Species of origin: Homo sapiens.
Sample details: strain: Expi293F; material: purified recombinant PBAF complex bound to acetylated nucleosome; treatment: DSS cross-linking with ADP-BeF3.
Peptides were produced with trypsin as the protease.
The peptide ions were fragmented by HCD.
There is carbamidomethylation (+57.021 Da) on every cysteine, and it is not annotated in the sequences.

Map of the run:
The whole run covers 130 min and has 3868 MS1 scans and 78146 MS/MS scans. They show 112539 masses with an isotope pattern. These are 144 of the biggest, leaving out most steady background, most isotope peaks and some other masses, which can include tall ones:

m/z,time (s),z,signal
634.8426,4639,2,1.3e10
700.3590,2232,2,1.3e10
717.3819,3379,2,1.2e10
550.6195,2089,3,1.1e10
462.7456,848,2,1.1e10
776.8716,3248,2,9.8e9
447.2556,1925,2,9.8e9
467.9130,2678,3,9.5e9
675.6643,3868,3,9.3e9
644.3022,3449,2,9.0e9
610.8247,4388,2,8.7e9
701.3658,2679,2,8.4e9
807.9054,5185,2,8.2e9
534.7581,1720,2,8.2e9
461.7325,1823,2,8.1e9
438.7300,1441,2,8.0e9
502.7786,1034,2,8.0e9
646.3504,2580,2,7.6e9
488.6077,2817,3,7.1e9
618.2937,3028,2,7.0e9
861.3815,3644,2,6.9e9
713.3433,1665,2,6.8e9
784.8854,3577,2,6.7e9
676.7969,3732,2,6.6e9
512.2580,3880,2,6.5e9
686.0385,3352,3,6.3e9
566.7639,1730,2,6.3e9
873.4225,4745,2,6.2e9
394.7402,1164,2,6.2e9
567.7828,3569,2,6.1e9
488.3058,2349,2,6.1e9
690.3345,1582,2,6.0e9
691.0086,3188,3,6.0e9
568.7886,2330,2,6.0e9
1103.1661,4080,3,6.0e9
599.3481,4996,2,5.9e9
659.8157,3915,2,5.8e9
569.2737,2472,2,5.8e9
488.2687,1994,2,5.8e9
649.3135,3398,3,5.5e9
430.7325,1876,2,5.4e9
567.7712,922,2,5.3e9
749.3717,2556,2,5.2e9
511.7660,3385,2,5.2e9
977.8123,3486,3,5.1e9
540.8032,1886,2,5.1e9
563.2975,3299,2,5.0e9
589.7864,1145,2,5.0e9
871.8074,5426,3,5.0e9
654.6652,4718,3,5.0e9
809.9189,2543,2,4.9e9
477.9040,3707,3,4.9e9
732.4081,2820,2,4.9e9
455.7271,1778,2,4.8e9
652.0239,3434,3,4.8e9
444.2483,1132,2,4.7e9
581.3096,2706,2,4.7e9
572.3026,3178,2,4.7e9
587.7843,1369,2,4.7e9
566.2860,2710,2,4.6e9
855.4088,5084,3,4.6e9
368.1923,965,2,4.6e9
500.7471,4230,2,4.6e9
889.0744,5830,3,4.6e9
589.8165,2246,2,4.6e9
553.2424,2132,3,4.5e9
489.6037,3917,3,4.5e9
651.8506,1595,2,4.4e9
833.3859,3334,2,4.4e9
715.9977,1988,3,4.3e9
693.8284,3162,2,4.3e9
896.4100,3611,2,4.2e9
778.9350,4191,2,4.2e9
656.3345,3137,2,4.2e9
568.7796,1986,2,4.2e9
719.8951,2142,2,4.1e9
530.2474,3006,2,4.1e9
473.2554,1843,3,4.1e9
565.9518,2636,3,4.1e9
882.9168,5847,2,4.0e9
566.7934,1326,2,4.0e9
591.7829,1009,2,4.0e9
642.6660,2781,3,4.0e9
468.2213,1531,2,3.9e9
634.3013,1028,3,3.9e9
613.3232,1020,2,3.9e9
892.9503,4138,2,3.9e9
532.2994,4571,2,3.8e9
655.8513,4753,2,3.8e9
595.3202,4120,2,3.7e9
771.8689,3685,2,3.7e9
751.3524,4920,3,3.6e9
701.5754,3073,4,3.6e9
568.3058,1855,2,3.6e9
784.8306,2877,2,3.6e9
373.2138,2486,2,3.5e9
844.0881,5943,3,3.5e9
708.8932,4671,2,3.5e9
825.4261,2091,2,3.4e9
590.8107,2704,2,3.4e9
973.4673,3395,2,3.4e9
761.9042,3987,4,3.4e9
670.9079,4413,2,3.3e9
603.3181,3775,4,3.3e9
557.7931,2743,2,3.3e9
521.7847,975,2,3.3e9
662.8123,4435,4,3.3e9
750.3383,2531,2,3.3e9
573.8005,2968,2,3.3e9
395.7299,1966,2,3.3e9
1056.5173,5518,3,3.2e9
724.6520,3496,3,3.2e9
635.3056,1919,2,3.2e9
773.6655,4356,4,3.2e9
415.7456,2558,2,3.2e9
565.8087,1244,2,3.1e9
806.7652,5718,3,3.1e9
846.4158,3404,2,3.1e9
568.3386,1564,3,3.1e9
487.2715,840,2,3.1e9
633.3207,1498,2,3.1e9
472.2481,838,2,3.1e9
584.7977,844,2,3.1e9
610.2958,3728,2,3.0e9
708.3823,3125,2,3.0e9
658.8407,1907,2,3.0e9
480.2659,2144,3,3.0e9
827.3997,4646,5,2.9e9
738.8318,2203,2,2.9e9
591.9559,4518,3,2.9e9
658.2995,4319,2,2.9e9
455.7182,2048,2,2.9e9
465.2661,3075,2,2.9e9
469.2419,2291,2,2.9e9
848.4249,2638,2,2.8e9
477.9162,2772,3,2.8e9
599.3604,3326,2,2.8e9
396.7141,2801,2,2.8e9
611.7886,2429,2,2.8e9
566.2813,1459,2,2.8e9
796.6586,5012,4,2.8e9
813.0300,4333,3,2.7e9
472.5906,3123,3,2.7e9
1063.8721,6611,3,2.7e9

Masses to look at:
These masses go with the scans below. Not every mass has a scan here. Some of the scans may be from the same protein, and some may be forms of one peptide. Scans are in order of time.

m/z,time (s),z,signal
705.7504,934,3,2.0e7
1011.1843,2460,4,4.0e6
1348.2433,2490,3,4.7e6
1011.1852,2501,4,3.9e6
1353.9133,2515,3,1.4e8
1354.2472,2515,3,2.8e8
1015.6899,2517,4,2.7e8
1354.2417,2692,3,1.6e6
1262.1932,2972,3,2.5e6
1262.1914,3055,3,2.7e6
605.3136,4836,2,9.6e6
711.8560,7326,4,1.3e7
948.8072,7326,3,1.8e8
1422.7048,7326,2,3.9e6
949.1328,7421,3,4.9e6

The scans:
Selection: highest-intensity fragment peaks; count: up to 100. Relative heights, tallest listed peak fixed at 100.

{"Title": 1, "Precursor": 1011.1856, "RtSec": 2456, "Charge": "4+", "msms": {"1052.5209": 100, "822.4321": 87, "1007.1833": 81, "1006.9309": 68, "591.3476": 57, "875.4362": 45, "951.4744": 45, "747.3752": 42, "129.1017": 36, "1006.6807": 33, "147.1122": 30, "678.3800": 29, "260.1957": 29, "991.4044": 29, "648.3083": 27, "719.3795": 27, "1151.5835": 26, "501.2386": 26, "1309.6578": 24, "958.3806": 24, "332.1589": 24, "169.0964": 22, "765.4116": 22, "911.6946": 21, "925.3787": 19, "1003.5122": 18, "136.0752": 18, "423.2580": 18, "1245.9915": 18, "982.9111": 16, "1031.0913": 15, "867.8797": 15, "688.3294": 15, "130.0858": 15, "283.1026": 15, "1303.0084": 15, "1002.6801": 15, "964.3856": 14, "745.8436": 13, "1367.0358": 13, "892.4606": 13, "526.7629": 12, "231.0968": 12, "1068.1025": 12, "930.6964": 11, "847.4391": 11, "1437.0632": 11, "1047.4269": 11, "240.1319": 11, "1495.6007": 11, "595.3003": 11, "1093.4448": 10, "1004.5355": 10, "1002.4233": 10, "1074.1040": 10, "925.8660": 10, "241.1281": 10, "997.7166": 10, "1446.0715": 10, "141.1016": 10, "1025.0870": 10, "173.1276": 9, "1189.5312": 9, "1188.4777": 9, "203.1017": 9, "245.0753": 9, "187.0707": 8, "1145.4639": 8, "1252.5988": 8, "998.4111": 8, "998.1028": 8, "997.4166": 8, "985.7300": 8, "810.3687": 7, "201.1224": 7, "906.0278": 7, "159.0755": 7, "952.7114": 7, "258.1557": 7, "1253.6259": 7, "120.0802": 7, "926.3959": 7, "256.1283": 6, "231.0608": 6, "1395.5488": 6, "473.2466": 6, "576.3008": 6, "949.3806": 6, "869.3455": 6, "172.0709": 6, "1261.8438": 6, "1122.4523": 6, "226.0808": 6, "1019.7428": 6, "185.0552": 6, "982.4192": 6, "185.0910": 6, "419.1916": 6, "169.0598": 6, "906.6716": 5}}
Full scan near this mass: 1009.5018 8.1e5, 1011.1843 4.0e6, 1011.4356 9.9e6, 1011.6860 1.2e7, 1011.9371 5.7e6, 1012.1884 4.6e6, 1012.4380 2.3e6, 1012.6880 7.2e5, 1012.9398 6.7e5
Possible sequences:
- TRNEFVQKGEADDEDDDED(-h2o)GQDNQGTVTEGSSPAYLK (confidence 0.70)
- TRNEFVQKGEADDEDDDEDGQD(-h2o)NQGTVTEGSSPAYLK (confidence 0.15)
- anything else (confidence 0.15)
The doubt is over which residue is modified.
Ion assignments (best match):
  120.0802 imm F
  129.1017 y1-H2O
  130.0858 y1-NH3
  136.0752 imm Y
  141.1016 internal PA-CO
  147.1122 y1
  159.0755 internal GT
  169.0598 internal GE-H2O
  169.0964 internal PA
  173.1276 internal TV-CO
  185.0910 internal SP
  187.0707 internal GE
  201.1224 internal TV
  203.1017 internal TE-CO
  231.0608 internal DD
  231.0968 internal TE
  241.1281 b2-NH3
  245.0753 internal DE
  256.1283 internal SPA
  258.1557 b2
  260.1957 y2
  283.1026 internal D(-h2o)GQ
  332.1589 internal PAY
  419.1916 internal SPAY
  423.2580 y3
  473.2466 a4
  501.2386 b4
  526.7629 y10++
  576.3008 y11++
  591.3476 y5
  595.3003 b10++
  648.3083 b5
  678.3800 y6
  688.3294 b12++
  719.3795 a6
  745.8436 b13++
  747.3752 b6
  765.4116 y7
  810.3687 b14++
  822.4321 y8
  847.4391 a7
  867.8797 b15++
  875.4362 b7
  911.6946 b24+++
  930.6964 b25+++
  951.4744 y9
  964.3856 b26+++
  982.9111 b17++
  1006.6807 p-H2O++++
  1006.9309 p-NH3++++
  1007.1833 p-NH3++++ 13C
  1031.0913 b28+++
  1047.4269 b18++
  1052.5209 y10
  1074.1040 b29+++
  1151.5835 y11
  1188.4777 b21++
  1245.9915 b22++
  1303.0084 b23++
  1309.6578 y13
  1367.0358 b24++
  1395.5488 b25++
  1437.0632 b26-H2O++
  1446.0715 b26++
  1495.6007 b27++

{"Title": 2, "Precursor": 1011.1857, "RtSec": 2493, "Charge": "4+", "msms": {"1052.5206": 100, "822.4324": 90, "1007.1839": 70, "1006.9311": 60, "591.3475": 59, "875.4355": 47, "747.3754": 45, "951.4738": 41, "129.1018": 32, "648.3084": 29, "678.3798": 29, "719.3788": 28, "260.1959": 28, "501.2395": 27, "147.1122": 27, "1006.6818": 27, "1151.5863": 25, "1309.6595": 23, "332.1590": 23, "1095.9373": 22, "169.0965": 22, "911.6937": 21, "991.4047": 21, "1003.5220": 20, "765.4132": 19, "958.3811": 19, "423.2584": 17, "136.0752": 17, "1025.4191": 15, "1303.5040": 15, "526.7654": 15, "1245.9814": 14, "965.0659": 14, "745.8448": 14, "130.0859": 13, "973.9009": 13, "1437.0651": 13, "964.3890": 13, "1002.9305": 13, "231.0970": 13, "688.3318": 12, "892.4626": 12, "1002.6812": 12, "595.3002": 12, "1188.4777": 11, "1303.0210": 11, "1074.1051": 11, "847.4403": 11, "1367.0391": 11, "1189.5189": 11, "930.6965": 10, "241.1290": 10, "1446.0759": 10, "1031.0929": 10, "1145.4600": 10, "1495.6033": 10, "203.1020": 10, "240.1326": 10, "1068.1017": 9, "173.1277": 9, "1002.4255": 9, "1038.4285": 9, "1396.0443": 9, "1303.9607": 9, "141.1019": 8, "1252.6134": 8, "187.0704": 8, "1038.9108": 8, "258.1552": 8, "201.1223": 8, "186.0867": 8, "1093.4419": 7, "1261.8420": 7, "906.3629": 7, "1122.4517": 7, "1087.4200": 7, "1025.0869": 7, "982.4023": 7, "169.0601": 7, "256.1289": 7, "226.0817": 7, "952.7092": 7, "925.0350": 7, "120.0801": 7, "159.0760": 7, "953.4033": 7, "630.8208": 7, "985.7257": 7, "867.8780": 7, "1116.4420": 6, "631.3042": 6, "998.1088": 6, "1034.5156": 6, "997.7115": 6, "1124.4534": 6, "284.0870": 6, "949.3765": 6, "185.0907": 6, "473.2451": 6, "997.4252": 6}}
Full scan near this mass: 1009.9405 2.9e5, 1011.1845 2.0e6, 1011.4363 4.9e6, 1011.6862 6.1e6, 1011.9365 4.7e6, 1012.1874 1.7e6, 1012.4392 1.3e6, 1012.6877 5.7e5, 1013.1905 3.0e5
Possible sequences:
- TRNEFVQKGEADDEDD(-h2o)DEDGQDNQGTVTEGSSPAYLK (confidence 0.40)
- TRNEFVQKGEADDEDDD(-h2o)EDGQDNQGTVTEGSSPAYLK (confidence 0.40)
- anything else (confidence 0.20)
The doubt is over which residue is modified.
Ion assignments (best match):
  120.0801 imm F
  129.1018 y1-H2O
  130.0859 y1-NH3
  136.0752 imm Y
  141.1019 internal PA-CO
  147.1122 y1
  159.0760 internal GT
  169.0601 internal GE-H2O
  169.0965 internal PA
  173.1277 internal TV-CO
  185.0907 internal SP
  186.0867 internal GQ
  187.0704 internal GE
  201.1223 internal TV
  203.1020 internal TE-CO
  231.0970 internal TE
  241.1290 b2-NH3
  256.1289 internal SPA
  258.1552 b2
  260.1959 y2
  332.1590 internal PAY
  423.2584 y3
  473.2451 a4
  501.2395 b4
  526.7654 y10++
  591.3475 y5
  595.3002 b10++
  630.8208 b11++
  648.3084 b5
  678.3798 y6
  688.3318 b12++
  719.3788 a6
  745.8448 b13++
  747.3754 b6
  765.4132 y7
  822.4324 y8
  847.4403 a7
  867.8780 b15++
  875.4355 b7
  911.6937 b24+++
  930.6965 b25+++
  951.4738 y9
  964.3890 b26+++
  973.9009 b17++
  1003.5220 b8
  1006.6818 p-H2O++++
  1006.9311 p-NH3++++
  1007.1839 p-NH3++++ 13C
  1031.0929 b28+++
  1034.5156 y10-H2O
  1038.4285 b18++
  1052.5206 y10
  1074.1051 b29+++
  1087.4200 b19-NH3++
  1095.9373 b19++
  1124.4534 b20++
  1151.5863 y11
  1188.4777 b21++
  1245.9814 b22++
  1303.0210 b23++
  1309.6595 y13
  1367.0391 b24++
  1437.0651 b26-H2O++
  1446.0759 b26++
  1495.6033 b27++

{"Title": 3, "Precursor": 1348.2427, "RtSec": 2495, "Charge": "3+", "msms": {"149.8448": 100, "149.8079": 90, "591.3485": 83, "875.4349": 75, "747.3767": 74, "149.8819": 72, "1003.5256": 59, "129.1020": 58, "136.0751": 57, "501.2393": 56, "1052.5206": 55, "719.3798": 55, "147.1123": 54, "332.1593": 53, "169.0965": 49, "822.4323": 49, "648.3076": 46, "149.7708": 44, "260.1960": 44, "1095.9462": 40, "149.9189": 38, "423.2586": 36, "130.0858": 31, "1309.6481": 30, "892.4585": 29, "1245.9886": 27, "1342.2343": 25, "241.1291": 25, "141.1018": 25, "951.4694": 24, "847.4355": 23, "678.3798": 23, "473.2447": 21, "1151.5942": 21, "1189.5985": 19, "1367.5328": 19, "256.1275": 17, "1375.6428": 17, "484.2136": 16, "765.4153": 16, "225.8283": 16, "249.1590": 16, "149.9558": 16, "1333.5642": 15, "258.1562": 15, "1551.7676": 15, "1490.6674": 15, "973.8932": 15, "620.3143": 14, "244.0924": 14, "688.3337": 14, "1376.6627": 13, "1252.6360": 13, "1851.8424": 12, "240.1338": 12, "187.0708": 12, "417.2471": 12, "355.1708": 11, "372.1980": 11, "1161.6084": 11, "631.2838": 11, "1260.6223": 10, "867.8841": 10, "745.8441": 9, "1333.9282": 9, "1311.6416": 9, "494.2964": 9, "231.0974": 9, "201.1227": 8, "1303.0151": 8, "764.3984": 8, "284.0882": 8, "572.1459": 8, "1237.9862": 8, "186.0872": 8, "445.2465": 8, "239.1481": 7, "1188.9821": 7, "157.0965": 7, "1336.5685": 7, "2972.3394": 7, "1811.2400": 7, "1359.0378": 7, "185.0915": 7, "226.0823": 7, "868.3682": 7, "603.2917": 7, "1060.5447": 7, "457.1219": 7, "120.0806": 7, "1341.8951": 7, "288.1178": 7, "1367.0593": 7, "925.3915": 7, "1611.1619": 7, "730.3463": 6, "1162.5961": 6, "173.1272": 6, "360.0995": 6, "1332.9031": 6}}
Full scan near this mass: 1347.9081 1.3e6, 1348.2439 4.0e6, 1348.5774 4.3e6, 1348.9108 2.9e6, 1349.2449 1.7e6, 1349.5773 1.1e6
Possible sequences:
- TRNEFVQKGEADDEDDDEDGQ(-nh3)DNQGTVTEGSSPAYLK (confidence 0.55)
- TRNEFVQKGEADDEDDDEDGQDN(-nh3)QGTVTEGSSPAYLK (confidence 0.10)
- anything else (confidence 0.35)
The doubt is over which residue is modified.
Ion assignments (best match):
  120.0806 imm F
  129.1020 y1-H2O
  130.0858 y1-NH3
  136.0751 imm Y
  141.1018 internal PA-CO
  147.1123 y1
  157.0965 internal SP-CO
  169.0965 internal PA
  173.1272 internal TV-CO
  185.0915 internal SP
  186.0872 internal QG
  187.0708 internal GE
  201.1227 internal TV
  226.0823 internal NE-H2O
  231.0974 internal TE
  241.1291 b2-NH3
  244.0924 internal NE
  256.1275 internal SPA
  258.1562 b2
  260.1960 y2
  284.0882 internal DGQ(-nh3)
  288.1178 internal TEG
  332.1593 internal PAY
  355.1708 b3-NH3
  360.0995 internal DDE
  372.1980 b3
  423.2586 y3
  445.2465 internal PAYL
  473.2447 a4
  484.2136 b4-NH3
  494.2964 y4
  501.2393 b4
  591.3485 y5
  620.3143 a5
  631.2838 b5-NH3
  648.3076 b5
  678.3798 y6
  688.3337 b12++
  719.3798 a6
  730.3463 b6-NH3
  745.8441 b13++
  747.3767 b6
  765.4153 y7
  822.4323 y8
  847.4355 a7
  867.8841 b15++
  875.4349 b7
  925.3915 b16++
  951.4694 y9
  973.8932 b17-H2O++
  1003.5256 b8
  1052.5206 y10
  1060.5447 b9
  1095.9462 b19-H2O++
  1151.5942 y11
  1188.9821 b21++
  1189.5985 b10
  1252.6360 y12
  1260.6223 b11
  1309.6481 y13
  1342.2343 p-H2O+++
  1367.5328 b24++
  1375.6428 b12
  1490.6674 b13
  1551.7676 y15
  1611.1619 b29++

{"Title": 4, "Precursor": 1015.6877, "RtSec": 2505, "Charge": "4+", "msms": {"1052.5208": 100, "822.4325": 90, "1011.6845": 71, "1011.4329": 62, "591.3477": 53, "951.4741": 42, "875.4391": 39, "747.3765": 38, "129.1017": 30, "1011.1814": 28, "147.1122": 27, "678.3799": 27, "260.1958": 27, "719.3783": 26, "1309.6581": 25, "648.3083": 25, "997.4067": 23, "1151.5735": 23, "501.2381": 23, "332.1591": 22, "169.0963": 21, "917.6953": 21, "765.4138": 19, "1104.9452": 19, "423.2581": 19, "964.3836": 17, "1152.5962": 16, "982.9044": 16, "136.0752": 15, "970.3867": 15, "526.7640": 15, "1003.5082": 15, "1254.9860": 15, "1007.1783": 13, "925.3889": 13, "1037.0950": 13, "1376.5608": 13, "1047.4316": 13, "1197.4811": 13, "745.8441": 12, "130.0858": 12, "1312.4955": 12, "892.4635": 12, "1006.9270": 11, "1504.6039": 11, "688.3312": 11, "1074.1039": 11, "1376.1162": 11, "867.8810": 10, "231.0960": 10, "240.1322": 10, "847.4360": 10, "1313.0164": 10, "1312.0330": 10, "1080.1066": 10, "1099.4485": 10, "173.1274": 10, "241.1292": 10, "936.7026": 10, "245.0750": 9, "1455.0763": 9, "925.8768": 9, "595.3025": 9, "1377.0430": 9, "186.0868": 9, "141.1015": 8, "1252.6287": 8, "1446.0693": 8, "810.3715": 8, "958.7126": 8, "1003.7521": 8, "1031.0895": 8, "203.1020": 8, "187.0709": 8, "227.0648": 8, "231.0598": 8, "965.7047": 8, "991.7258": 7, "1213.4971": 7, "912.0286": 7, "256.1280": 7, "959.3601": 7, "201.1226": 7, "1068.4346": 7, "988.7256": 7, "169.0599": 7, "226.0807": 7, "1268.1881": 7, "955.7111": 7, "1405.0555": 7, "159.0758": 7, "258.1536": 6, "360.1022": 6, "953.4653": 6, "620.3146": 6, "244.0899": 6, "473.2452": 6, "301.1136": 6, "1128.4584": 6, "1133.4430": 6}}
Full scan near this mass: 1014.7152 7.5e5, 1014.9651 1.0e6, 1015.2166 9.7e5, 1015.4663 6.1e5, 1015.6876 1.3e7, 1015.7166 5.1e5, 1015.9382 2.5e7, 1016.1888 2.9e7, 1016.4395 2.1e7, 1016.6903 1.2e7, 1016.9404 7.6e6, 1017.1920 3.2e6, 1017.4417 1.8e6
Possible sequences:
- TRNEFVQKGEADDEDDDEDGQDNQGTVTEGSSPAYLK (confidence 0.99)
Ion assignments:
  129.1017 y1-H2O
  130.0858 y1-NH3
  136.0752 imm Y
  141.1015 internal PA-CO
  147.1122 y1
  159.0758 internal GT
  169.0599 internal GE-H2O
  169.0963 internal PA
  173.1274 internal TV-CO
  186.0868 internal GQ
  187.0709 internal GE
  201.1226 internal TV
  203.1020 internal TE-CO
  226.0807 internal NE-H2O
  227.0648 internal DE-H2O
  231.0598 internal DD
  231.0960 internal TE
  241.1292 b2-NH3
  244.0899 internal NE
  245.0750 internal DE
  256.1280 internal SPA
  258.1536 b2
  260.1958 y2
  301.1136 internal DGQ
  332.1591 internal PAY
  360.1022 internal DDE
  423.2581 y3
  473.2452 a4
  501.2381 b4
  526.7640 y10++
  591.3477 y5
  595.3025 b10++
  620.3146 a5
  648.3083 b5
  678.3799 y6
  688.3312 b12++
  719.3783 a6
  745.8441 b13++
  747.3765 b6
  765.4138 y7
  810.3715 b14++
  822.4325 y8
  847.4360 a7
  867.8810 b15++
  875.4391 b7
  917.6953 b24+++
  925.3889 b16++
  936.7026 b25+++
  951.4741 y9
  970.3867 b26+++
  982.9044 b17++
  1011.1814 p-H2O++++
  1011.4329 p-NH3++++
  1011.6845 p-NH3++++ 13C
  1037.0950 b28+++
  1047.4316 b18++
  1052.5208 y10
  1080.1066 b29+++
  1104.9452 b19++
  1133.4430 b20++
  1197.4811 b21++
  1252.6287 y12
  1254.9860 b22++
  1268.1881 y35+++
  1309.6581 y13
  1446.0693 b26-H2O++
  1455.0763 b26++
  1504.6039 b27++

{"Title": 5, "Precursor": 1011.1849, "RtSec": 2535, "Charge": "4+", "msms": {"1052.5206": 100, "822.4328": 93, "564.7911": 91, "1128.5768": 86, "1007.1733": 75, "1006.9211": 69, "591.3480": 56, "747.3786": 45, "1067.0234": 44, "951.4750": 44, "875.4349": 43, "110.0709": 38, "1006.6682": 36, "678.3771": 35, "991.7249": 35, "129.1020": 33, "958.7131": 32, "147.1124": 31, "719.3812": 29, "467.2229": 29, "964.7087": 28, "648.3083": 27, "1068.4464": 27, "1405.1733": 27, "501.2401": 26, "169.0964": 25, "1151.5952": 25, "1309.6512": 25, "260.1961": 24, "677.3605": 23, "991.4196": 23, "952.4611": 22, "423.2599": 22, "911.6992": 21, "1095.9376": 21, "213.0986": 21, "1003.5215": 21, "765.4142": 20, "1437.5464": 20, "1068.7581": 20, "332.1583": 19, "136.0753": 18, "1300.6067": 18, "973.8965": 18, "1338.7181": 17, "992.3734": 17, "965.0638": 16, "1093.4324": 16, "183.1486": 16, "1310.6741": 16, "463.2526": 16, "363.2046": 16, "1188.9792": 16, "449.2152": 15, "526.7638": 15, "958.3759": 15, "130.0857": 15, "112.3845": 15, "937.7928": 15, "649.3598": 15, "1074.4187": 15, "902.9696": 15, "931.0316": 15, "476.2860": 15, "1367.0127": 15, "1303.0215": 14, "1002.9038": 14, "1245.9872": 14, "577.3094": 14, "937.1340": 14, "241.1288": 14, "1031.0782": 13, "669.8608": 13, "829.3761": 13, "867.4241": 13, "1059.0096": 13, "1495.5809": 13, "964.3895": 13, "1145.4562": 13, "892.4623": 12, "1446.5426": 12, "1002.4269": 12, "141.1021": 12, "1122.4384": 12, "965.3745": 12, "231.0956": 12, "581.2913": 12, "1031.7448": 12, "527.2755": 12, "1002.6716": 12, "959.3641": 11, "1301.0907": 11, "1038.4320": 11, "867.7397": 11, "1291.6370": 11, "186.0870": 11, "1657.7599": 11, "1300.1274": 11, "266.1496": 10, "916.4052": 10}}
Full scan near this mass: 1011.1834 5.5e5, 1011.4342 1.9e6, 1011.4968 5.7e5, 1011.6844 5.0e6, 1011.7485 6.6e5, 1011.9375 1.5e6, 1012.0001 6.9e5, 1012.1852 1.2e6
Possible sequences:
- TRNEFVQKGEAD(-h2o)DEDDDEDGQDNQGTVTEGSSPAYLK (confidence 0.15)
- TRNEFVQKGEADD(-h2o)EDDDEDGQDNQGTVTEGSSPAYLK (confidence 0.15)
- TRNEFVQKGEADDED(-h2o)DDEDGQDNQGTVTEGSSPAYLK (confidence 0.15)
- TRNEFVQKGEADDEDD(-h2o)DEDGQDNQGTVTEGSSPAYLK (confidence 0.15)
- anything else (confidence 0.40)
The doubt is over which residue is modified.
Ion assignments (best match):
  129.1020 y1-H2O
  130.0857 y1-NH3
  136.0753 imm Y
  141.1021 internal PA-CO
  147.1124 y1
  169.0964 internal PA
  186.0870 internal GQ
  231.0956 internal TE
  241.1288 b2-NH3
  260.1961 y2
  332.1583 internal PAY
  423.2599 y3
  476.2860 y4-H2O
  501.2401 b4
  526.7638 y10++
  591.3480 y5
  648.3083 b5
  678.3771 y6
  719.3812 a6
  747.3786 b6
  765.4142 y7
  822.4328 y8
  875.4349 b7
  911.6992 b24+++
  951.4750 y9
  964.3895 b26+++
  965.3745 b17-NH3++
  973.8965 b17++
  1003.5215 b8
  1006.6682 p-H2O++++
  1006.9211 p-NH3++++
  1007.1733 p-NH3++++ 13C
  1031.0782 b28+++
  1038.4320 b18++
  1052.5206 y10
  1095.9376 b19++
  1151.5952 y11
  1245.9872 b22++
  1291.6370 y13-H2O
  1303.0215 b23++
  1309.6512 y13
  1437.5464 b26-NH3++

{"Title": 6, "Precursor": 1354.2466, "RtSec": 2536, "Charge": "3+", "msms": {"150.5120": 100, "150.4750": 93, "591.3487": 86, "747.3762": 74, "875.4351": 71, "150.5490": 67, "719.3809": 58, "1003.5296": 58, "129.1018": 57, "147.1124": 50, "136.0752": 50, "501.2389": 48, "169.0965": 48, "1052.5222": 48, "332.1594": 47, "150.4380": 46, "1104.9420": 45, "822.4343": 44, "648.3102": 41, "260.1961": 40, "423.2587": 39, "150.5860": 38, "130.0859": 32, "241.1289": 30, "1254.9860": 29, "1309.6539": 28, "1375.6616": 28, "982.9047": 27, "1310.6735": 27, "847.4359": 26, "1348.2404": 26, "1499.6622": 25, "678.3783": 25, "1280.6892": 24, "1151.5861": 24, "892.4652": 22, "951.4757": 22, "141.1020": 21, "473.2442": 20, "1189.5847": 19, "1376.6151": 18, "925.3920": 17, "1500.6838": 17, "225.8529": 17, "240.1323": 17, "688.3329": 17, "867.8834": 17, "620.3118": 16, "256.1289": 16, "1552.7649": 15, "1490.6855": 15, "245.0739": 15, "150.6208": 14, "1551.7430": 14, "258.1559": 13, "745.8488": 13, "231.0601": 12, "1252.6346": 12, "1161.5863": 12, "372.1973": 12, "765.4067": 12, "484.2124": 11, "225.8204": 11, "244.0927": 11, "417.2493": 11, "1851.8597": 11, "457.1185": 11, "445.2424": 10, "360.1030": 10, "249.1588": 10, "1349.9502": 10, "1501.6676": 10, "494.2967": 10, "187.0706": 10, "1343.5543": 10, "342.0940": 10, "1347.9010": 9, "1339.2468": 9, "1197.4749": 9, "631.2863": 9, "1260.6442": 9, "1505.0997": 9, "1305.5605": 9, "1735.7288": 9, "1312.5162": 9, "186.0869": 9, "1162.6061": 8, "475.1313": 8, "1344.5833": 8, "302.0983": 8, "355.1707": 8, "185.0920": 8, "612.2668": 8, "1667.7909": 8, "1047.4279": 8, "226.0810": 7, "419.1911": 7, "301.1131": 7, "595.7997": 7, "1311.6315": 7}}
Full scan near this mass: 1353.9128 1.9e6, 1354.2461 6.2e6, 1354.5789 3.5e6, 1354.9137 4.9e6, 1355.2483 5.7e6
Possible sequences:
- TRNEFVQKGEADDEDDDEDGQDNQGTVTEGSSPAYLK via the M+1 peak (confidence 0.65)
- TRNEFVQKGEADDEDDDEDGQDN(deam)QGTVTEGSSPAYLK (confidence 0.20)
The extra dalton could be deamidation or an isotope peak.
Ion assignments (best match):
  129.1018 y1-H2O
  130.0859 y1-NH3
  136.0752 imm Y
  141.1020 internal PA-CO
  147.1124 y1
  169.0965 internal PA
  185.0920 internal SP
  186.0869 internal GQ
  187.0706 internal GE
  226.0810 internal NE-H2O
  231.0601 internal DD
  241.1289 b2-NH3
  244.0927 internal NE
  245.0739 internal DE
  256.1289 internal SPA
  258.1559 b2
  260.1961 y2
  301.1131 internal DGQ
  302.0983 internal ADD
  332.1594 internal PAY
  342.0940 internal DDE-H2O
  355.1707 b3-NH3
  360.1030 internal DDE
  372.1973 b3
  419.1911 internal SPAY
  423.2587 y3
  445.2424 internal PAYL
  473.2442 a4
  475.1313 internal DDED
  484.2124 b4-NH3
  494.2967 y4
  501.2389 b4
  591.3487 y5
  620.3118 a5
  631.2863 b5-NH3
  648.3102 b5
  678.3783 y6
  688.3329 b12++
  719.3809 a6
  745.8488 b13++
  747.3762 b6
  765.4067 y7
  822.4343 y8
  847.4359 a7
  867.8834 b15++
  875.4351 b7
  925.3920 b16++
  951.4757 y9
  982.9047 b17++
  1003.5296 b8
  1047.4279 b18++
  1052.5222 y10
  1104.9420 b19++
  1151.5861 y11
  1189.5847 b10
  1197.4749 b21++
  1252.6346 y12
  1254.9860 b22++
  1260.6442 b11
  1309.6539 y13
  1347.9010 p-H2O+++
  1348.2404 p-NH3+++
  1375.6616 b12
  1490.6855 b13
  1551.7430 y15
  1851.8597 y18

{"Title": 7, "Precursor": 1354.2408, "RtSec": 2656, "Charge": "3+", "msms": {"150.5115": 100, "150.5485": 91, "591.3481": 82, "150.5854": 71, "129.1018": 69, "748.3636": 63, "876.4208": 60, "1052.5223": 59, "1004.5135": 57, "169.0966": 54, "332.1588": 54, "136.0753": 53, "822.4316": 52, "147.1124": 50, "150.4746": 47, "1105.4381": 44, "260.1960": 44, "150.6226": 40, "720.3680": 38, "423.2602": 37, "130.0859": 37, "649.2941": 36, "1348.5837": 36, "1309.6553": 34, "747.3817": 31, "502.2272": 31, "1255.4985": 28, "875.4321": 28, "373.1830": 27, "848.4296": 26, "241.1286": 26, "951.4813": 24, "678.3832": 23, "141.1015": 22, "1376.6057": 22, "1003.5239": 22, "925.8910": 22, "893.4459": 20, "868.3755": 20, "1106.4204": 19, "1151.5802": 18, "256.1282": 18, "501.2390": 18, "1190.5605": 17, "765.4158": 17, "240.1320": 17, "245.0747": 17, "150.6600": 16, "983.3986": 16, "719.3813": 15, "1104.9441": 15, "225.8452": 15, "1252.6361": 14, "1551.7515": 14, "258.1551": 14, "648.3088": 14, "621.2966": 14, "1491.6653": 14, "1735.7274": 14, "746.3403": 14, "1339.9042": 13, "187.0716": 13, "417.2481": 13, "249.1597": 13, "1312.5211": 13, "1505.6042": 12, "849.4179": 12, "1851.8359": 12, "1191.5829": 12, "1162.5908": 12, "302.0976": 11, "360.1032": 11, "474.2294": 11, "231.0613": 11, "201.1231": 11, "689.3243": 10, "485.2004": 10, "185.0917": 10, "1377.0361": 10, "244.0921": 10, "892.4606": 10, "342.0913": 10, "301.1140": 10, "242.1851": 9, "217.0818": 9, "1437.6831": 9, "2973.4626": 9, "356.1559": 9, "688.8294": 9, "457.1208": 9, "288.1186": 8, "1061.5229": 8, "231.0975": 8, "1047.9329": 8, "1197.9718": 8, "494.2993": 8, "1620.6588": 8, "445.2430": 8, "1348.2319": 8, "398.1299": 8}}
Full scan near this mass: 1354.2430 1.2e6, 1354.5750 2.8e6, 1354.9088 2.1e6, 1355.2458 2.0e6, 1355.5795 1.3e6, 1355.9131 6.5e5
Relative to scan 4, the neutral mass is about 0.98 Da heavier. Recurring here: scan 4's y5, y6, y7, y8, y9, y10, y12 and y13. Shifted by that mass, divided by the ion's charge: scan 4's b4 to 502.2272, b5 to 649.2941, b6 to 748.3636, b7 to 876.4208, b12++ to 688.8294.
Possible sequences:
- TRN(deam)EFVQKGEADDEDDDEDGQDNQGTVTEGSSPAYLK (confidence 0.99)
Ion assignments:
  129.1018 y1-H2O
  130.0859 y1-NH3
  136.0753 imm Y
  141.1015 internal PA-CO
  147.1124 y1
  169.0966 internal PA
  185.0917 internal SP
  187.0716 internal GE
  201.1231 internal TV
  217.0818 internal N(deam)E-CO
  231.0613 internal DD
  231.0975 internal TE
  241.1286 b2-NH3
  242.1851 y2-H2O
  244.0921 internal QD
  245.0747 internal N(deam)E
  256.1282 internal SPA
  258.1551 b2
  260.1960 y2
  288.1186 internal TEG
  301.1140 internal DGQ
  302.0976 internal ADD
  332.1588 internal PAY
  342.0913 internal DDE-H2O
  356.1559 b3-NH3
  360.1032 internal DDE
  373.1830 b3
  423.2602 y3
  445.2430 internal PAYL
  474.2294 a4
  485.2004 b4-NH3
  494.2993 y4
  502.2272 b4
  591.3481 y5
  621.2966 a5
  649.2941 b5
  678.3832 y6
  688.8294 b12++
  720.3680 a6
  746.3403 b13++
  748.3636 b6
  765.4158 y7
  822.4316 y8
  848.4296 a7
  868.3755 b15++
  876.4208 b7
  925.8910 b16++
  951.4813 y9
  983.3986 b17++
  1004.5135 b8
  1047.9329 b18++
  1052.5223 y10
  1061.5229 b9
  1105.4381 b19++
  1151.5802 y11
  1162.5908 a10
  1190.5605 b10
  1197.9718 b21++
  1252.6361 y12
  1255.4985 b22++
  1309.6553 y13
  1312.5211 b23++
  1348.2319 p-H2O+++
  1348.5837 p-NH3+++
  1491.6653 b13
  1551.7515 y15
  1735.7274 b15
  1851.8359 y18

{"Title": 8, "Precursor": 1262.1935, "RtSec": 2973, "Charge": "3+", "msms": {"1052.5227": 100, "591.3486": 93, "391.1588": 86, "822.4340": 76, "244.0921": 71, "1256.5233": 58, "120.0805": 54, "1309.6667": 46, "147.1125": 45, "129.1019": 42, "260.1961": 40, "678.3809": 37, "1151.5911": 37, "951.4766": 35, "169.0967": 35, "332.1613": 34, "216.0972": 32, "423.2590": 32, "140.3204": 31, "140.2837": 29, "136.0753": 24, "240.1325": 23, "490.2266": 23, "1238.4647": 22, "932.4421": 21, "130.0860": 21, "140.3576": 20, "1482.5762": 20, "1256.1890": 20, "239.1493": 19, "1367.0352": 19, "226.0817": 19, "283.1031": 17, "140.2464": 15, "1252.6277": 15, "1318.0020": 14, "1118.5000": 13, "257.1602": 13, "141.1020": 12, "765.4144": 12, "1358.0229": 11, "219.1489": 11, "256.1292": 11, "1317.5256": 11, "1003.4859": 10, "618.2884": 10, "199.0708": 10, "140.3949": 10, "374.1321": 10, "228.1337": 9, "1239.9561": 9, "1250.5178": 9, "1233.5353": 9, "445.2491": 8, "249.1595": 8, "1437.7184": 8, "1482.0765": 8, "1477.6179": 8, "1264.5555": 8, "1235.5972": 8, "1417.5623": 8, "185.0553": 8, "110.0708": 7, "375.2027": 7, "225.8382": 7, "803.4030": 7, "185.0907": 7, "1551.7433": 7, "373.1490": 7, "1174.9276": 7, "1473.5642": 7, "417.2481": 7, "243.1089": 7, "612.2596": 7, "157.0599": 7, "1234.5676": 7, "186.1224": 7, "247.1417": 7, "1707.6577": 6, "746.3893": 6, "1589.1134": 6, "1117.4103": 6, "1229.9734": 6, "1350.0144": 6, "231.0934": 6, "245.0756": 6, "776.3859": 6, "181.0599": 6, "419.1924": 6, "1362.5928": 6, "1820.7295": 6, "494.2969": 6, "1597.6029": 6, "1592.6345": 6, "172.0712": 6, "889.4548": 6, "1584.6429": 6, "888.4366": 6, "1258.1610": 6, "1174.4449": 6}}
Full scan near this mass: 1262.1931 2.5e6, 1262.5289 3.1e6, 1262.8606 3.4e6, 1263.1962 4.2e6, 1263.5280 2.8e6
Possible sequences:
- NEFVQKGEADDEDDDEDGQD(-h2o)NQGTVTEGSSPAYLK (confidence 0.35)
- NEFVQKGEADDEDDDED(-h2o)GQDNQGTVTEGSSPAYLK (confidence 0.35)
- NEFVQKGEADDEDDDE(-h2o)DGQDNQGTVTEGSSPAYLK (confidence 0.15)
- NEFVQKGEADDEDDD(-h2o)EDGQDNQGTVTEGSSPAYLK (confidence 0.05)
- anything else (confidence 0.10)
The doubt is over which residue is modified.
Ion assignments (best match):
  120.0805 imm F
  129.1019 y1-H2O
  130.0860 y1-NH3
  136.0753 imm Y
  141.1020 internal PA-CO
  147.1125 y1
  169.0967 internal PA
  185.0907 internal SP
  186.1224 internal KG
  216.0972 a2
  219.1489 internal FV-CO
  226.0817 b2-H2O
  228.1337 internal VQ
  243.1089 internal NQ
  244.0921 b2
  245.0756 internal DE
  247.1417 internal FV
  256.1292 internal SPA
  257.1602 internal QK
  260.1961 y2
  283.1031 internal GQD(-h2o)
  332.1613 internal PAY
  373.1490 b3-H2O
  374.1321 b3-NH3
  375.2027 internal FVQ
  391.1588 b3
  419.1924 internal SPAY
  423.2590 y3
  490.2266 b4
  494.2969 y4
  591.3486 y5
  618.2884 b5
  678.3809 y6
  746.3893 b6
  765.4144 y7
  776.3859 y15++
  803.4030 b7
  822.4340 y8
  932.4421 b8
  951.4766 y9
  1003.4859 b9
  1052.5227 y10
  1117.4103 b20++
  1118.5000 b10
  1151.5911 y11
  1174.4449 b21++
  1233.5353 b11
  1235.5972 y12-NH3
  1238.4647 b22++
  1252.6277 y12
  1256.1890 p-H2O+++
  1256.5233 p-NH3+++
  1309.6667 y13
  1358.0229 b25-H2O++
  1362.5928 b12
  1367.0352 b25++
  1417.5623 b26++
  1437.7184 y14
  1473.5642 b27-NH3++
  1477.6179 b13
  1482.0765 b27++
  1482.5762 y28-H2O++
  1551.7433 y15
  1589.1134 b30-NH3++
  1592.6345 b14
  1597.6029 b30++
  1707.6577 b15

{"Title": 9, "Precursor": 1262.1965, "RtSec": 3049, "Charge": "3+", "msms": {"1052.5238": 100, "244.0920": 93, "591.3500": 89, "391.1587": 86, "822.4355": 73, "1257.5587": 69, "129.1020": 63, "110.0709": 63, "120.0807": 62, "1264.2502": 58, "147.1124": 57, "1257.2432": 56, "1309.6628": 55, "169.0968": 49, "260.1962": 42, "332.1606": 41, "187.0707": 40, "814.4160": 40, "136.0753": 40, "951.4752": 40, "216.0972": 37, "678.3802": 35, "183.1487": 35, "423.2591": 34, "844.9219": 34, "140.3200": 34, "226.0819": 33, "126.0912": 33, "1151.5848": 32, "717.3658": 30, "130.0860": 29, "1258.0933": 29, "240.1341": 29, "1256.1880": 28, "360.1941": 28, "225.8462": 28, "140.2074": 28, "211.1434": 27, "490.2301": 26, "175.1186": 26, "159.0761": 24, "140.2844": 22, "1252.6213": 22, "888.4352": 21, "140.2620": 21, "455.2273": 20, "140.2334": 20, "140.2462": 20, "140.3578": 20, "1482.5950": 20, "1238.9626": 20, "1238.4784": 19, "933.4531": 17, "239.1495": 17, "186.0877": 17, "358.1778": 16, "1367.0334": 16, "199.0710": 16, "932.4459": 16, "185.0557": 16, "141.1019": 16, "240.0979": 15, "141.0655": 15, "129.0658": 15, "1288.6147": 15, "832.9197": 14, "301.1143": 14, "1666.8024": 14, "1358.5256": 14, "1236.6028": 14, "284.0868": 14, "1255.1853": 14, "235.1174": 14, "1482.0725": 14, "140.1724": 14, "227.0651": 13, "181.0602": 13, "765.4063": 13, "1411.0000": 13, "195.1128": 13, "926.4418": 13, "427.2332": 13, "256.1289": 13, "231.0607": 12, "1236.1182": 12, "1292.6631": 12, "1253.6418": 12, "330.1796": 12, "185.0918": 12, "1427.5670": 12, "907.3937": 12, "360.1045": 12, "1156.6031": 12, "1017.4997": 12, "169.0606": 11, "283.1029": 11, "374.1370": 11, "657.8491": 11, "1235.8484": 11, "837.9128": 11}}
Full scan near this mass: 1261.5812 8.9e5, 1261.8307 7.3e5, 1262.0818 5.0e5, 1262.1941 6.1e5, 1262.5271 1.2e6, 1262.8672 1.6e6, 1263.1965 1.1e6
Possible sequences:
- NEFVQKGEADDED(-h2o)DDEDGQDNQGTVTEGSSPAYLK (confidence 0.15)
- NEFVQKGEADDEDD(-h2o)DEDGQDNQGTVTEGSSPAYLK (confidence 0.15)
- NEFVQKGEADDEDDD(-h2o)EDGQDNQGTVTEGSSPAYLK (confidence 0.15)
- NEFVQKGEADDEDDDED(-h2o)GQDNQGTVTEGSSPAYLK (confidence 0.15)
- anything else (confidence 0.40)
The doubt is over which residue is modified.
Ion assignments (best match):
  120.0807 imm F
  129.1020 y1-H2O
  130.0860 y1-NH3
  136.0753 imm Y
  141.0655 internal GT-H2O
  141.1019 internal PA-CO
  147.1124 y1
  159.0761 internal GT
  169.0606 internal GE-H2O
  169.0968 internal PA
  185.0918 internal SP
  186.0877 internal GQ
  187.0707 internal GE
  216.0972 a2
  226.0819 b2-H2O
  227.0651 b2-NH3
  231.0607 internal DD
  244.0920 b2
  256.1289 internal SPA
  260.1962 y2
  301.1143 internal DGQ
  332.1606 internal PAY
  360.1045 internal DDE
  374.1370 b3-NH3
  391.1587 b3
  423.2591 y3
  490.2301 b4
  591.3500 y5
  678.3802 y6
  765.4063 y7
  822.4355 y8
  926.4418 y18++
  932.4459 b8
  933.4531 y9-H2O
  951.4752 y9
  1052.5238 y10
  1151.5848 y11
  1238.4784 b22++
  1252.6213 y12
  1256.1880 p-H2O+++
  1309.6628 y13
  1358.5256 b25-NH3++
  1367.0334 b25++
  1482.0725 b27++
  1482.5950 y28-H2O++
  1666.8024 y16

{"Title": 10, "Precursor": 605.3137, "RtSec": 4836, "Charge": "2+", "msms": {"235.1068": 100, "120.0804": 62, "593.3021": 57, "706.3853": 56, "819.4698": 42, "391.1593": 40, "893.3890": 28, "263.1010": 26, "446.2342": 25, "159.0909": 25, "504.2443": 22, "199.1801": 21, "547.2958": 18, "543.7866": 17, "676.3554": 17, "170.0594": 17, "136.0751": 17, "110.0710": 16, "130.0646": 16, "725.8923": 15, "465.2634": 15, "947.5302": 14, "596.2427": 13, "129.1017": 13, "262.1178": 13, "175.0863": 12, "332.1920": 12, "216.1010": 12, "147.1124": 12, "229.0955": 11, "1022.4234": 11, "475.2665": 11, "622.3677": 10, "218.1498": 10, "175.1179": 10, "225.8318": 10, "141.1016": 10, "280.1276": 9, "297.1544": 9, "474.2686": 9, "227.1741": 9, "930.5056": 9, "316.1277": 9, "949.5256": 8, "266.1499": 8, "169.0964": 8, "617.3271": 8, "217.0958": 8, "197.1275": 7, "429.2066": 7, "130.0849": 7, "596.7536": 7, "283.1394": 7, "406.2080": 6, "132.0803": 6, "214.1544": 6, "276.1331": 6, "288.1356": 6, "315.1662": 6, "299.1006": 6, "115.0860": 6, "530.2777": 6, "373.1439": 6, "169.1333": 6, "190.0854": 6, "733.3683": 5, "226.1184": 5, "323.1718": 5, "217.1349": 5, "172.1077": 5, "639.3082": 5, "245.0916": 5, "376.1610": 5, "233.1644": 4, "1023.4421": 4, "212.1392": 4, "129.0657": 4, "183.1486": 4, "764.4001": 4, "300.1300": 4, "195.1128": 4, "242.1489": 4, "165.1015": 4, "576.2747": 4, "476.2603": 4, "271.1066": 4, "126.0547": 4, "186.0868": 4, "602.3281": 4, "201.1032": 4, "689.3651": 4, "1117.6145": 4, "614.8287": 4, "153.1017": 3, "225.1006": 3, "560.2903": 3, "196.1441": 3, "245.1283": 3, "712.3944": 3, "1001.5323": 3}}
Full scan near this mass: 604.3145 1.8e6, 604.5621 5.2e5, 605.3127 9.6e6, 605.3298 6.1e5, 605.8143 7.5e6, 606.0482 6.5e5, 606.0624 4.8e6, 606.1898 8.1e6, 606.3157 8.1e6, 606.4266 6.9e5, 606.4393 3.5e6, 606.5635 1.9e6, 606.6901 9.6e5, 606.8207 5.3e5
Possible sequences:
- DFQLLFNNAK (confidence 0.99)
Ion assignments:
  120.0804 imm F
  129.1017 y1-H2O
  130.0849 y1-NH3
  147.1124 y1
  186.0868 internal NA
  199.1801 internal LL-CO
  214.1544 internal QL-CO
  218.1498 y2
  227.1741 internal LL
  235.1068 a2
  242.1489 internal QL
  245.0916 b2-H2O
  262.1178 internal FN
  263.1010 b2
  276.1331 internal FQ
  297.1544 y5++
  300.1300 internal NNA
  315.1662 y3-NH3
  332.1920 y3
  376.1610 internal FNN
  391.1593 b3
  429.2066 y4-NH3
  446.2342 y4
  474.2686 y8++
  504.2443 b4
  576.2747 y5-NH3
  593.3021 y5
  617.3271 b5
  689.3651 y6-NH3
  706.3853 y6
  764.4001 b6
  819.4698 y7
  930.5056 y8-NH3
  947.5302 y8

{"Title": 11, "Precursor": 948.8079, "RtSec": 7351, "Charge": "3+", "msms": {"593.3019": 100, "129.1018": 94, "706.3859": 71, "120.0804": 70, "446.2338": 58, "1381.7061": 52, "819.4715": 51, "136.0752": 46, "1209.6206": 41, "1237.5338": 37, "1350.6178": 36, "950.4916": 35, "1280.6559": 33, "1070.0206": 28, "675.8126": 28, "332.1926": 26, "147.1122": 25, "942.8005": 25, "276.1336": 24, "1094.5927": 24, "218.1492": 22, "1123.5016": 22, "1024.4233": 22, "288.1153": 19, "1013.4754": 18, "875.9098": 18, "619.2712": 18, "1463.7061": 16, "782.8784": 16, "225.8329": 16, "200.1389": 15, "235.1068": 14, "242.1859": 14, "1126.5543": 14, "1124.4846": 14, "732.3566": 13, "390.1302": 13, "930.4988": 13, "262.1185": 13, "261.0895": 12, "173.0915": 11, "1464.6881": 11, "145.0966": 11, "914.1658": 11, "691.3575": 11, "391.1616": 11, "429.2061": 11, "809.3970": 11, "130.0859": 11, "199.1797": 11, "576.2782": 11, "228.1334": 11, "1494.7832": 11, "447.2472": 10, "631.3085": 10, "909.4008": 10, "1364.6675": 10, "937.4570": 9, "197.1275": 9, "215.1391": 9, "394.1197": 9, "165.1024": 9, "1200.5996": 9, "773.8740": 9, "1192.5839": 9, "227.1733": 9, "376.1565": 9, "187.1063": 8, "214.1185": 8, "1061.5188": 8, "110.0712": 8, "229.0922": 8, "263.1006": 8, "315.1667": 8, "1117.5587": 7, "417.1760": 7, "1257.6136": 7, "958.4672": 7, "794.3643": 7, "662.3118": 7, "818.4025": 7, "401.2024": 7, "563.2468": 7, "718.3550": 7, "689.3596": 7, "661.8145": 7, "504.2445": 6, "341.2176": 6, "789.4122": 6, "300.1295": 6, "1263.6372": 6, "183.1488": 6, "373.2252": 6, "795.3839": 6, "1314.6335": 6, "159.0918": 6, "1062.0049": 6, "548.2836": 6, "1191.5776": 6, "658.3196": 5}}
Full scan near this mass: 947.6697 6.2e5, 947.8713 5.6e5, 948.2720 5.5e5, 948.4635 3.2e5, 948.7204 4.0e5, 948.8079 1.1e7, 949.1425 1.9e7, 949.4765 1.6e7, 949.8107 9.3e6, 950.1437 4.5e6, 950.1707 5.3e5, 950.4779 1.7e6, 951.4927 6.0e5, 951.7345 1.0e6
Compared with scan 10, this peptide measures about 1634.79 Da heavier. The peaks in common include scan 10's y1, y2, y3, y4, y5, y6 and y7.
Possible sequences:
- LKMEEYDDVNLLTADFQLLFNNAK (confidence 0.99)
Ion assignments:
  120.0804 imm F
  129.1018 y1-H2O
  130.0859 y1-NH3
  136.0752 imm Y
  145.0966 internal TA-CO
  147.1122 y1
  173.0915 internal TA
  197.1275 internal LT-H2O
  199.1797 internal LL-CO
  200.1389 y2-H2O
  214.1185 internal VN
  215.1391 internal LT
  218.1492 y2
  227.1733 internal LL
  228.1334 internal NL
  229.0922 internal NN
  235.1068 internal DF-CO
  242.1859 b2
  261.0895 internal ME
  262.1185 internal FN
  263.1006 internal DF
  276.1336 internal FQ
  288.1153 internal TAD
  300.1295 internal NNA
  315.1667 y3-NH3
  332.1926 y3
  341.2176 internal NLL
  373.2252 b3
  390.1302 internal MEE
  391.1616 internal DFQ
  394.1197 internal YDD
  401.2024 internal LTAD
  429.2061 y4-NH3
  446.2338 y4
  504.2445 internal DFQL
  576.2782 y5-NH3
  593.3019 y5
  619.2712 b10++
  631.3085 b5
  675.8126 b11++
  689.3596 y6-NH3
  691.3575 y12++
  706.3859 y6
  732.3566 b12++
  773.8740 b13-H2O++
  782.8784 b13++
  794.3643 b6
  809.3970 b14-H2O++
  818.4025 b14++
  819.4715 y7
  875.9098 b15++
  909.4008 b7
  930.4988 y8-NH3
  942.8005 p-H2O+++
  1013.4754 b17++
  1024.4233 b8
  1070.0206 b18++
  1094.5927 y9
  1117.5587 b19-H2O++
  1123.5016 b9
  1126.5543 b19++
  1191.5776 b20-NH3++
  1192.5839 y10-NH3
  1209.6206 y10
  1237.5338 b10
  1263.6372 y11-NH3
  1280.6559 y11
  1350.6178 b11
  1364.6675 y12-NH3
  1381.7061 y12
  1463.7061 b12
  1494.7832 y13

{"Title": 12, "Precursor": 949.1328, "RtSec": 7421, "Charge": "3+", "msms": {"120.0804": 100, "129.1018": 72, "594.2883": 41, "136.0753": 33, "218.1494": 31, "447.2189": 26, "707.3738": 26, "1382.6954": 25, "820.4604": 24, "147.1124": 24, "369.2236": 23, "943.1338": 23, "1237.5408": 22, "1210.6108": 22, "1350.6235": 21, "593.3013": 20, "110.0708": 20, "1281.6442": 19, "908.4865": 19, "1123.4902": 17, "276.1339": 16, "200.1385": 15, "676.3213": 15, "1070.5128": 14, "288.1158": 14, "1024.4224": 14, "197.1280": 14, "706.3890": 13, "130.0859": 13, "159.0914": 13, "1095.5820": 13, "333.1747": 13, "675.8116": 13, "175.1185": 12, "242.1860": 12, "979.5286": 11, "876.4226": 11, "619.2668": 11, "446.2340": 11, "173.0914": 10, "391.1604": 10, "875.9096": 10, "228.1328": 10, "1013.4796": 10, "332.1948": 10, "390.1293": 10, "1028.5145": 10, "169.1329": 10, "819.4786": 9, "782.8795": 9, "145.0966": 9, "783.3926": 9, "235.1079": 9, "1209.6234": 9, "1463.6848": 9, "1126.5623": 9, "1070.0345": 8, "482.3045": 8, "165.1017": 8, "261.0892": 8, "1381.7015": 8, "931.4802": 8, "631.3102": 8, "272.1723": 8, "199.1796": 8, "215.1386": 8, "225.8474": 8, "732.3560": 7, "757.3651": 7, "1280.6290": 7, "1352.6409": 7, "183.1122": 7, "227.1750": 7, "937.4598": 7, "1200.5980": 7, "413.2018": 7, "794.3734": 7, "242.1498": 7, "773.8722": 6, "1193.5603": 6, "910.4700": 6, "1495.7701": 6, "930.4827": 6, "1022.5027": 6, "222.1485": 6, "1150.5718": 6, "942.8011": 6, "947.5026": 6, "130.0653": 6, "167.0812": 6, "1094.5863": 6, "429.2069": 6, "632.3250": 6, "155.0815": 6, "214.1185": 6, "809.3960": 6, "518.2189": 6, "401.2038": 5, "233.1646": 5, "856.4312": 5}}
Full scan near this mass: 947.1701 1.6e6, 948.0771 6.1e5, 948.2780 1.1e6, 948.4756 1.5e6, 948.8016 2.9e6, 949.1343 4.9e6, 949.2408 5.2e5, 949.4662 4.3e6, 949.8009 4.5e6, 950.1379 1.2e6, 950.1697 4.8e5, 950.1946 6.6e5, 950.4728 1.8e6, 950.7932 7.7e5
Relative to scan 11, the neutral mass is about 0.97 Da heavier. Recurring here: scan 11's b12++, b13++, b15++, b17++, b18++, b19++, y1 and y2. Moved by the same mass: scan 11's y3 to 333.1747, y4 to 447.2189, y5 to 594.2883, y6 to 707.3738, y7 to 820.4604.
Possible sequences:
- LKMEEYDDVNLLTADFQLLFNN(deam)AK (confidence 0.80)
- LKMEEYDDVNLLTADFQLLFN(deam)NAK (confidence 0.15)
The doubt is over which residue is modified.
Ion assignments (best match):
  120.0804 imm F
  129.1018 y1-H2O
  130.0859 y1-NH3
  136.0753 imm Y
  145.0966 internal TA-CO
  147.1124 y1
  155.0815 internal TA-H2O
  173.0914 internal TA
  197.1280 internal LT-H2O
  199.1796 internal LL-CO
  200.1385 y2-H2O
  214.1185 internal VN
  215.1386 internal LT
  218.1494 y2
  227.1750 internal LL
  228.1328 internal NL
  242.1498 internal QL
  242.1860 b2
  261.0892 internal ME
  276.1339 internal FQ
  288.1158 internal TAD
  333.1747 y3
  390.1293 internal MEE
  391.1604 internal DFQ
  401.2038 internal LTAD
  429.2069 y4-H2O
  447.2189 y4
  594.2883 y5
  619.2668 b10++
  631.3102 b5
  632.3250 y11-H2O++
  675.8116 b11++
  707.3738 y6
  732.3560 b12++
  773.8722 b13-H2O++
  782.8795 b13++
  794.3734 b6
  809.3960 b14-H2O++
  820.4604 y7
  875.9096 b15++
  931.4802 y8-NH3
  943.1338 p-H2O+++
  1013.4796 b17++
  1024.4224 b8
  1070.0345 b18++
  1095.5820 y9
  1123.4902 b9
  1126.5623 b19++
  1210.6108 y10
  1237.5408 b10
  1281.6442 y11
  1350.6235 b11
  1382.6954 y12
  1463.6848 b12
  1495.7701 y13

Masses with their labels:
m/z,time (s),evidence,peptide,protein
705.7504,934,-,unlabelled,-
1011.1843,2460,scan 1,TRNEFVQKGEADDEDDDED(-h2o)GQDNQGTVTEGSSPAYLK (uncertain),"PBRM1, if the peptide is right"
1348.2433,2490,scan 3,TRNEFVQKGEADDEDDDEDGQ(-nh3)DNQGTVTEGSSPAYLK (uncertain),"PBRM1, if the peptide is right"
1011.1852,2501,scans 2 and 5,TRNEFVQKGEADDEDD(-h2o)DEDGQDNQGTVTEGSSPAYLK (only a guess),"PBRM1, if the peptide is right"
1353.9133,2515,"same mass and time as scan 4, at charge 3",TRNEFVQKGEADDEDDDEDGQDNQGTVTEGSSPAYLK,PBRM1
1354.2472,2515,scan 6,TRNEFVQKGEADDEDDDEDGQDNQGTVTEGSSPAYLK via the M+1 peak (uncertain),PBRM1
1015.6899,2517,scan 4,TRNEFVQKGEADDEDDDEDGQDNQGTVTEGSSPAYLK,PBRM1
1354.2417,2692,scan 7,TRN(deam)EFVQKGEADDEDDDEDGQDNQGTVTEGSSPAYLK,PBRM1
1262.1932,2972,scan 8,NEFVQKGEADDEDDDEDGQD(-h2o)NQGTVTEGSSPAYLK (site uncertain),PBRM1
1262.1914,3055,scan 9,NEFVQKGEADDED(-h2o)DDEDGQDNQGTVTEGSSPAYLK (only a guess),"PBRM1, if the peptide is right"
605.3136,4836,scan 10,DFQLLFNNAK,PBRM1
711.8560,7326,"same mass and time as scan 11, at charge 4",LKMEEYDDVNLLTADFQLLFNNAK,PBRM1
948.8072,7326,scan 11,LKMEEYDDVNLLTADFQLLFNNAK,PBRM1
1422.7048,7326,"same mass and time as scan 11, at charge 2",LKMEEYDDVNLLTADFQLLFNNAK,PBRM1
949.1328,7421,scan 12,LKMEEYDDVNLLTADFQLLFNN(deam)AK (site uncertain),PBRM1

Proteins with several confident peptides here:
- Scans 4, 6, 7, 8, 10, 11 and 12: 4 peptides of Protein polybromo-1 (PBRM1, Q86U86). These scans cover residues 101-124 and 147-183 of its 1689 residues. Scans 1, 2, 3, 5 and 9 may belong here too.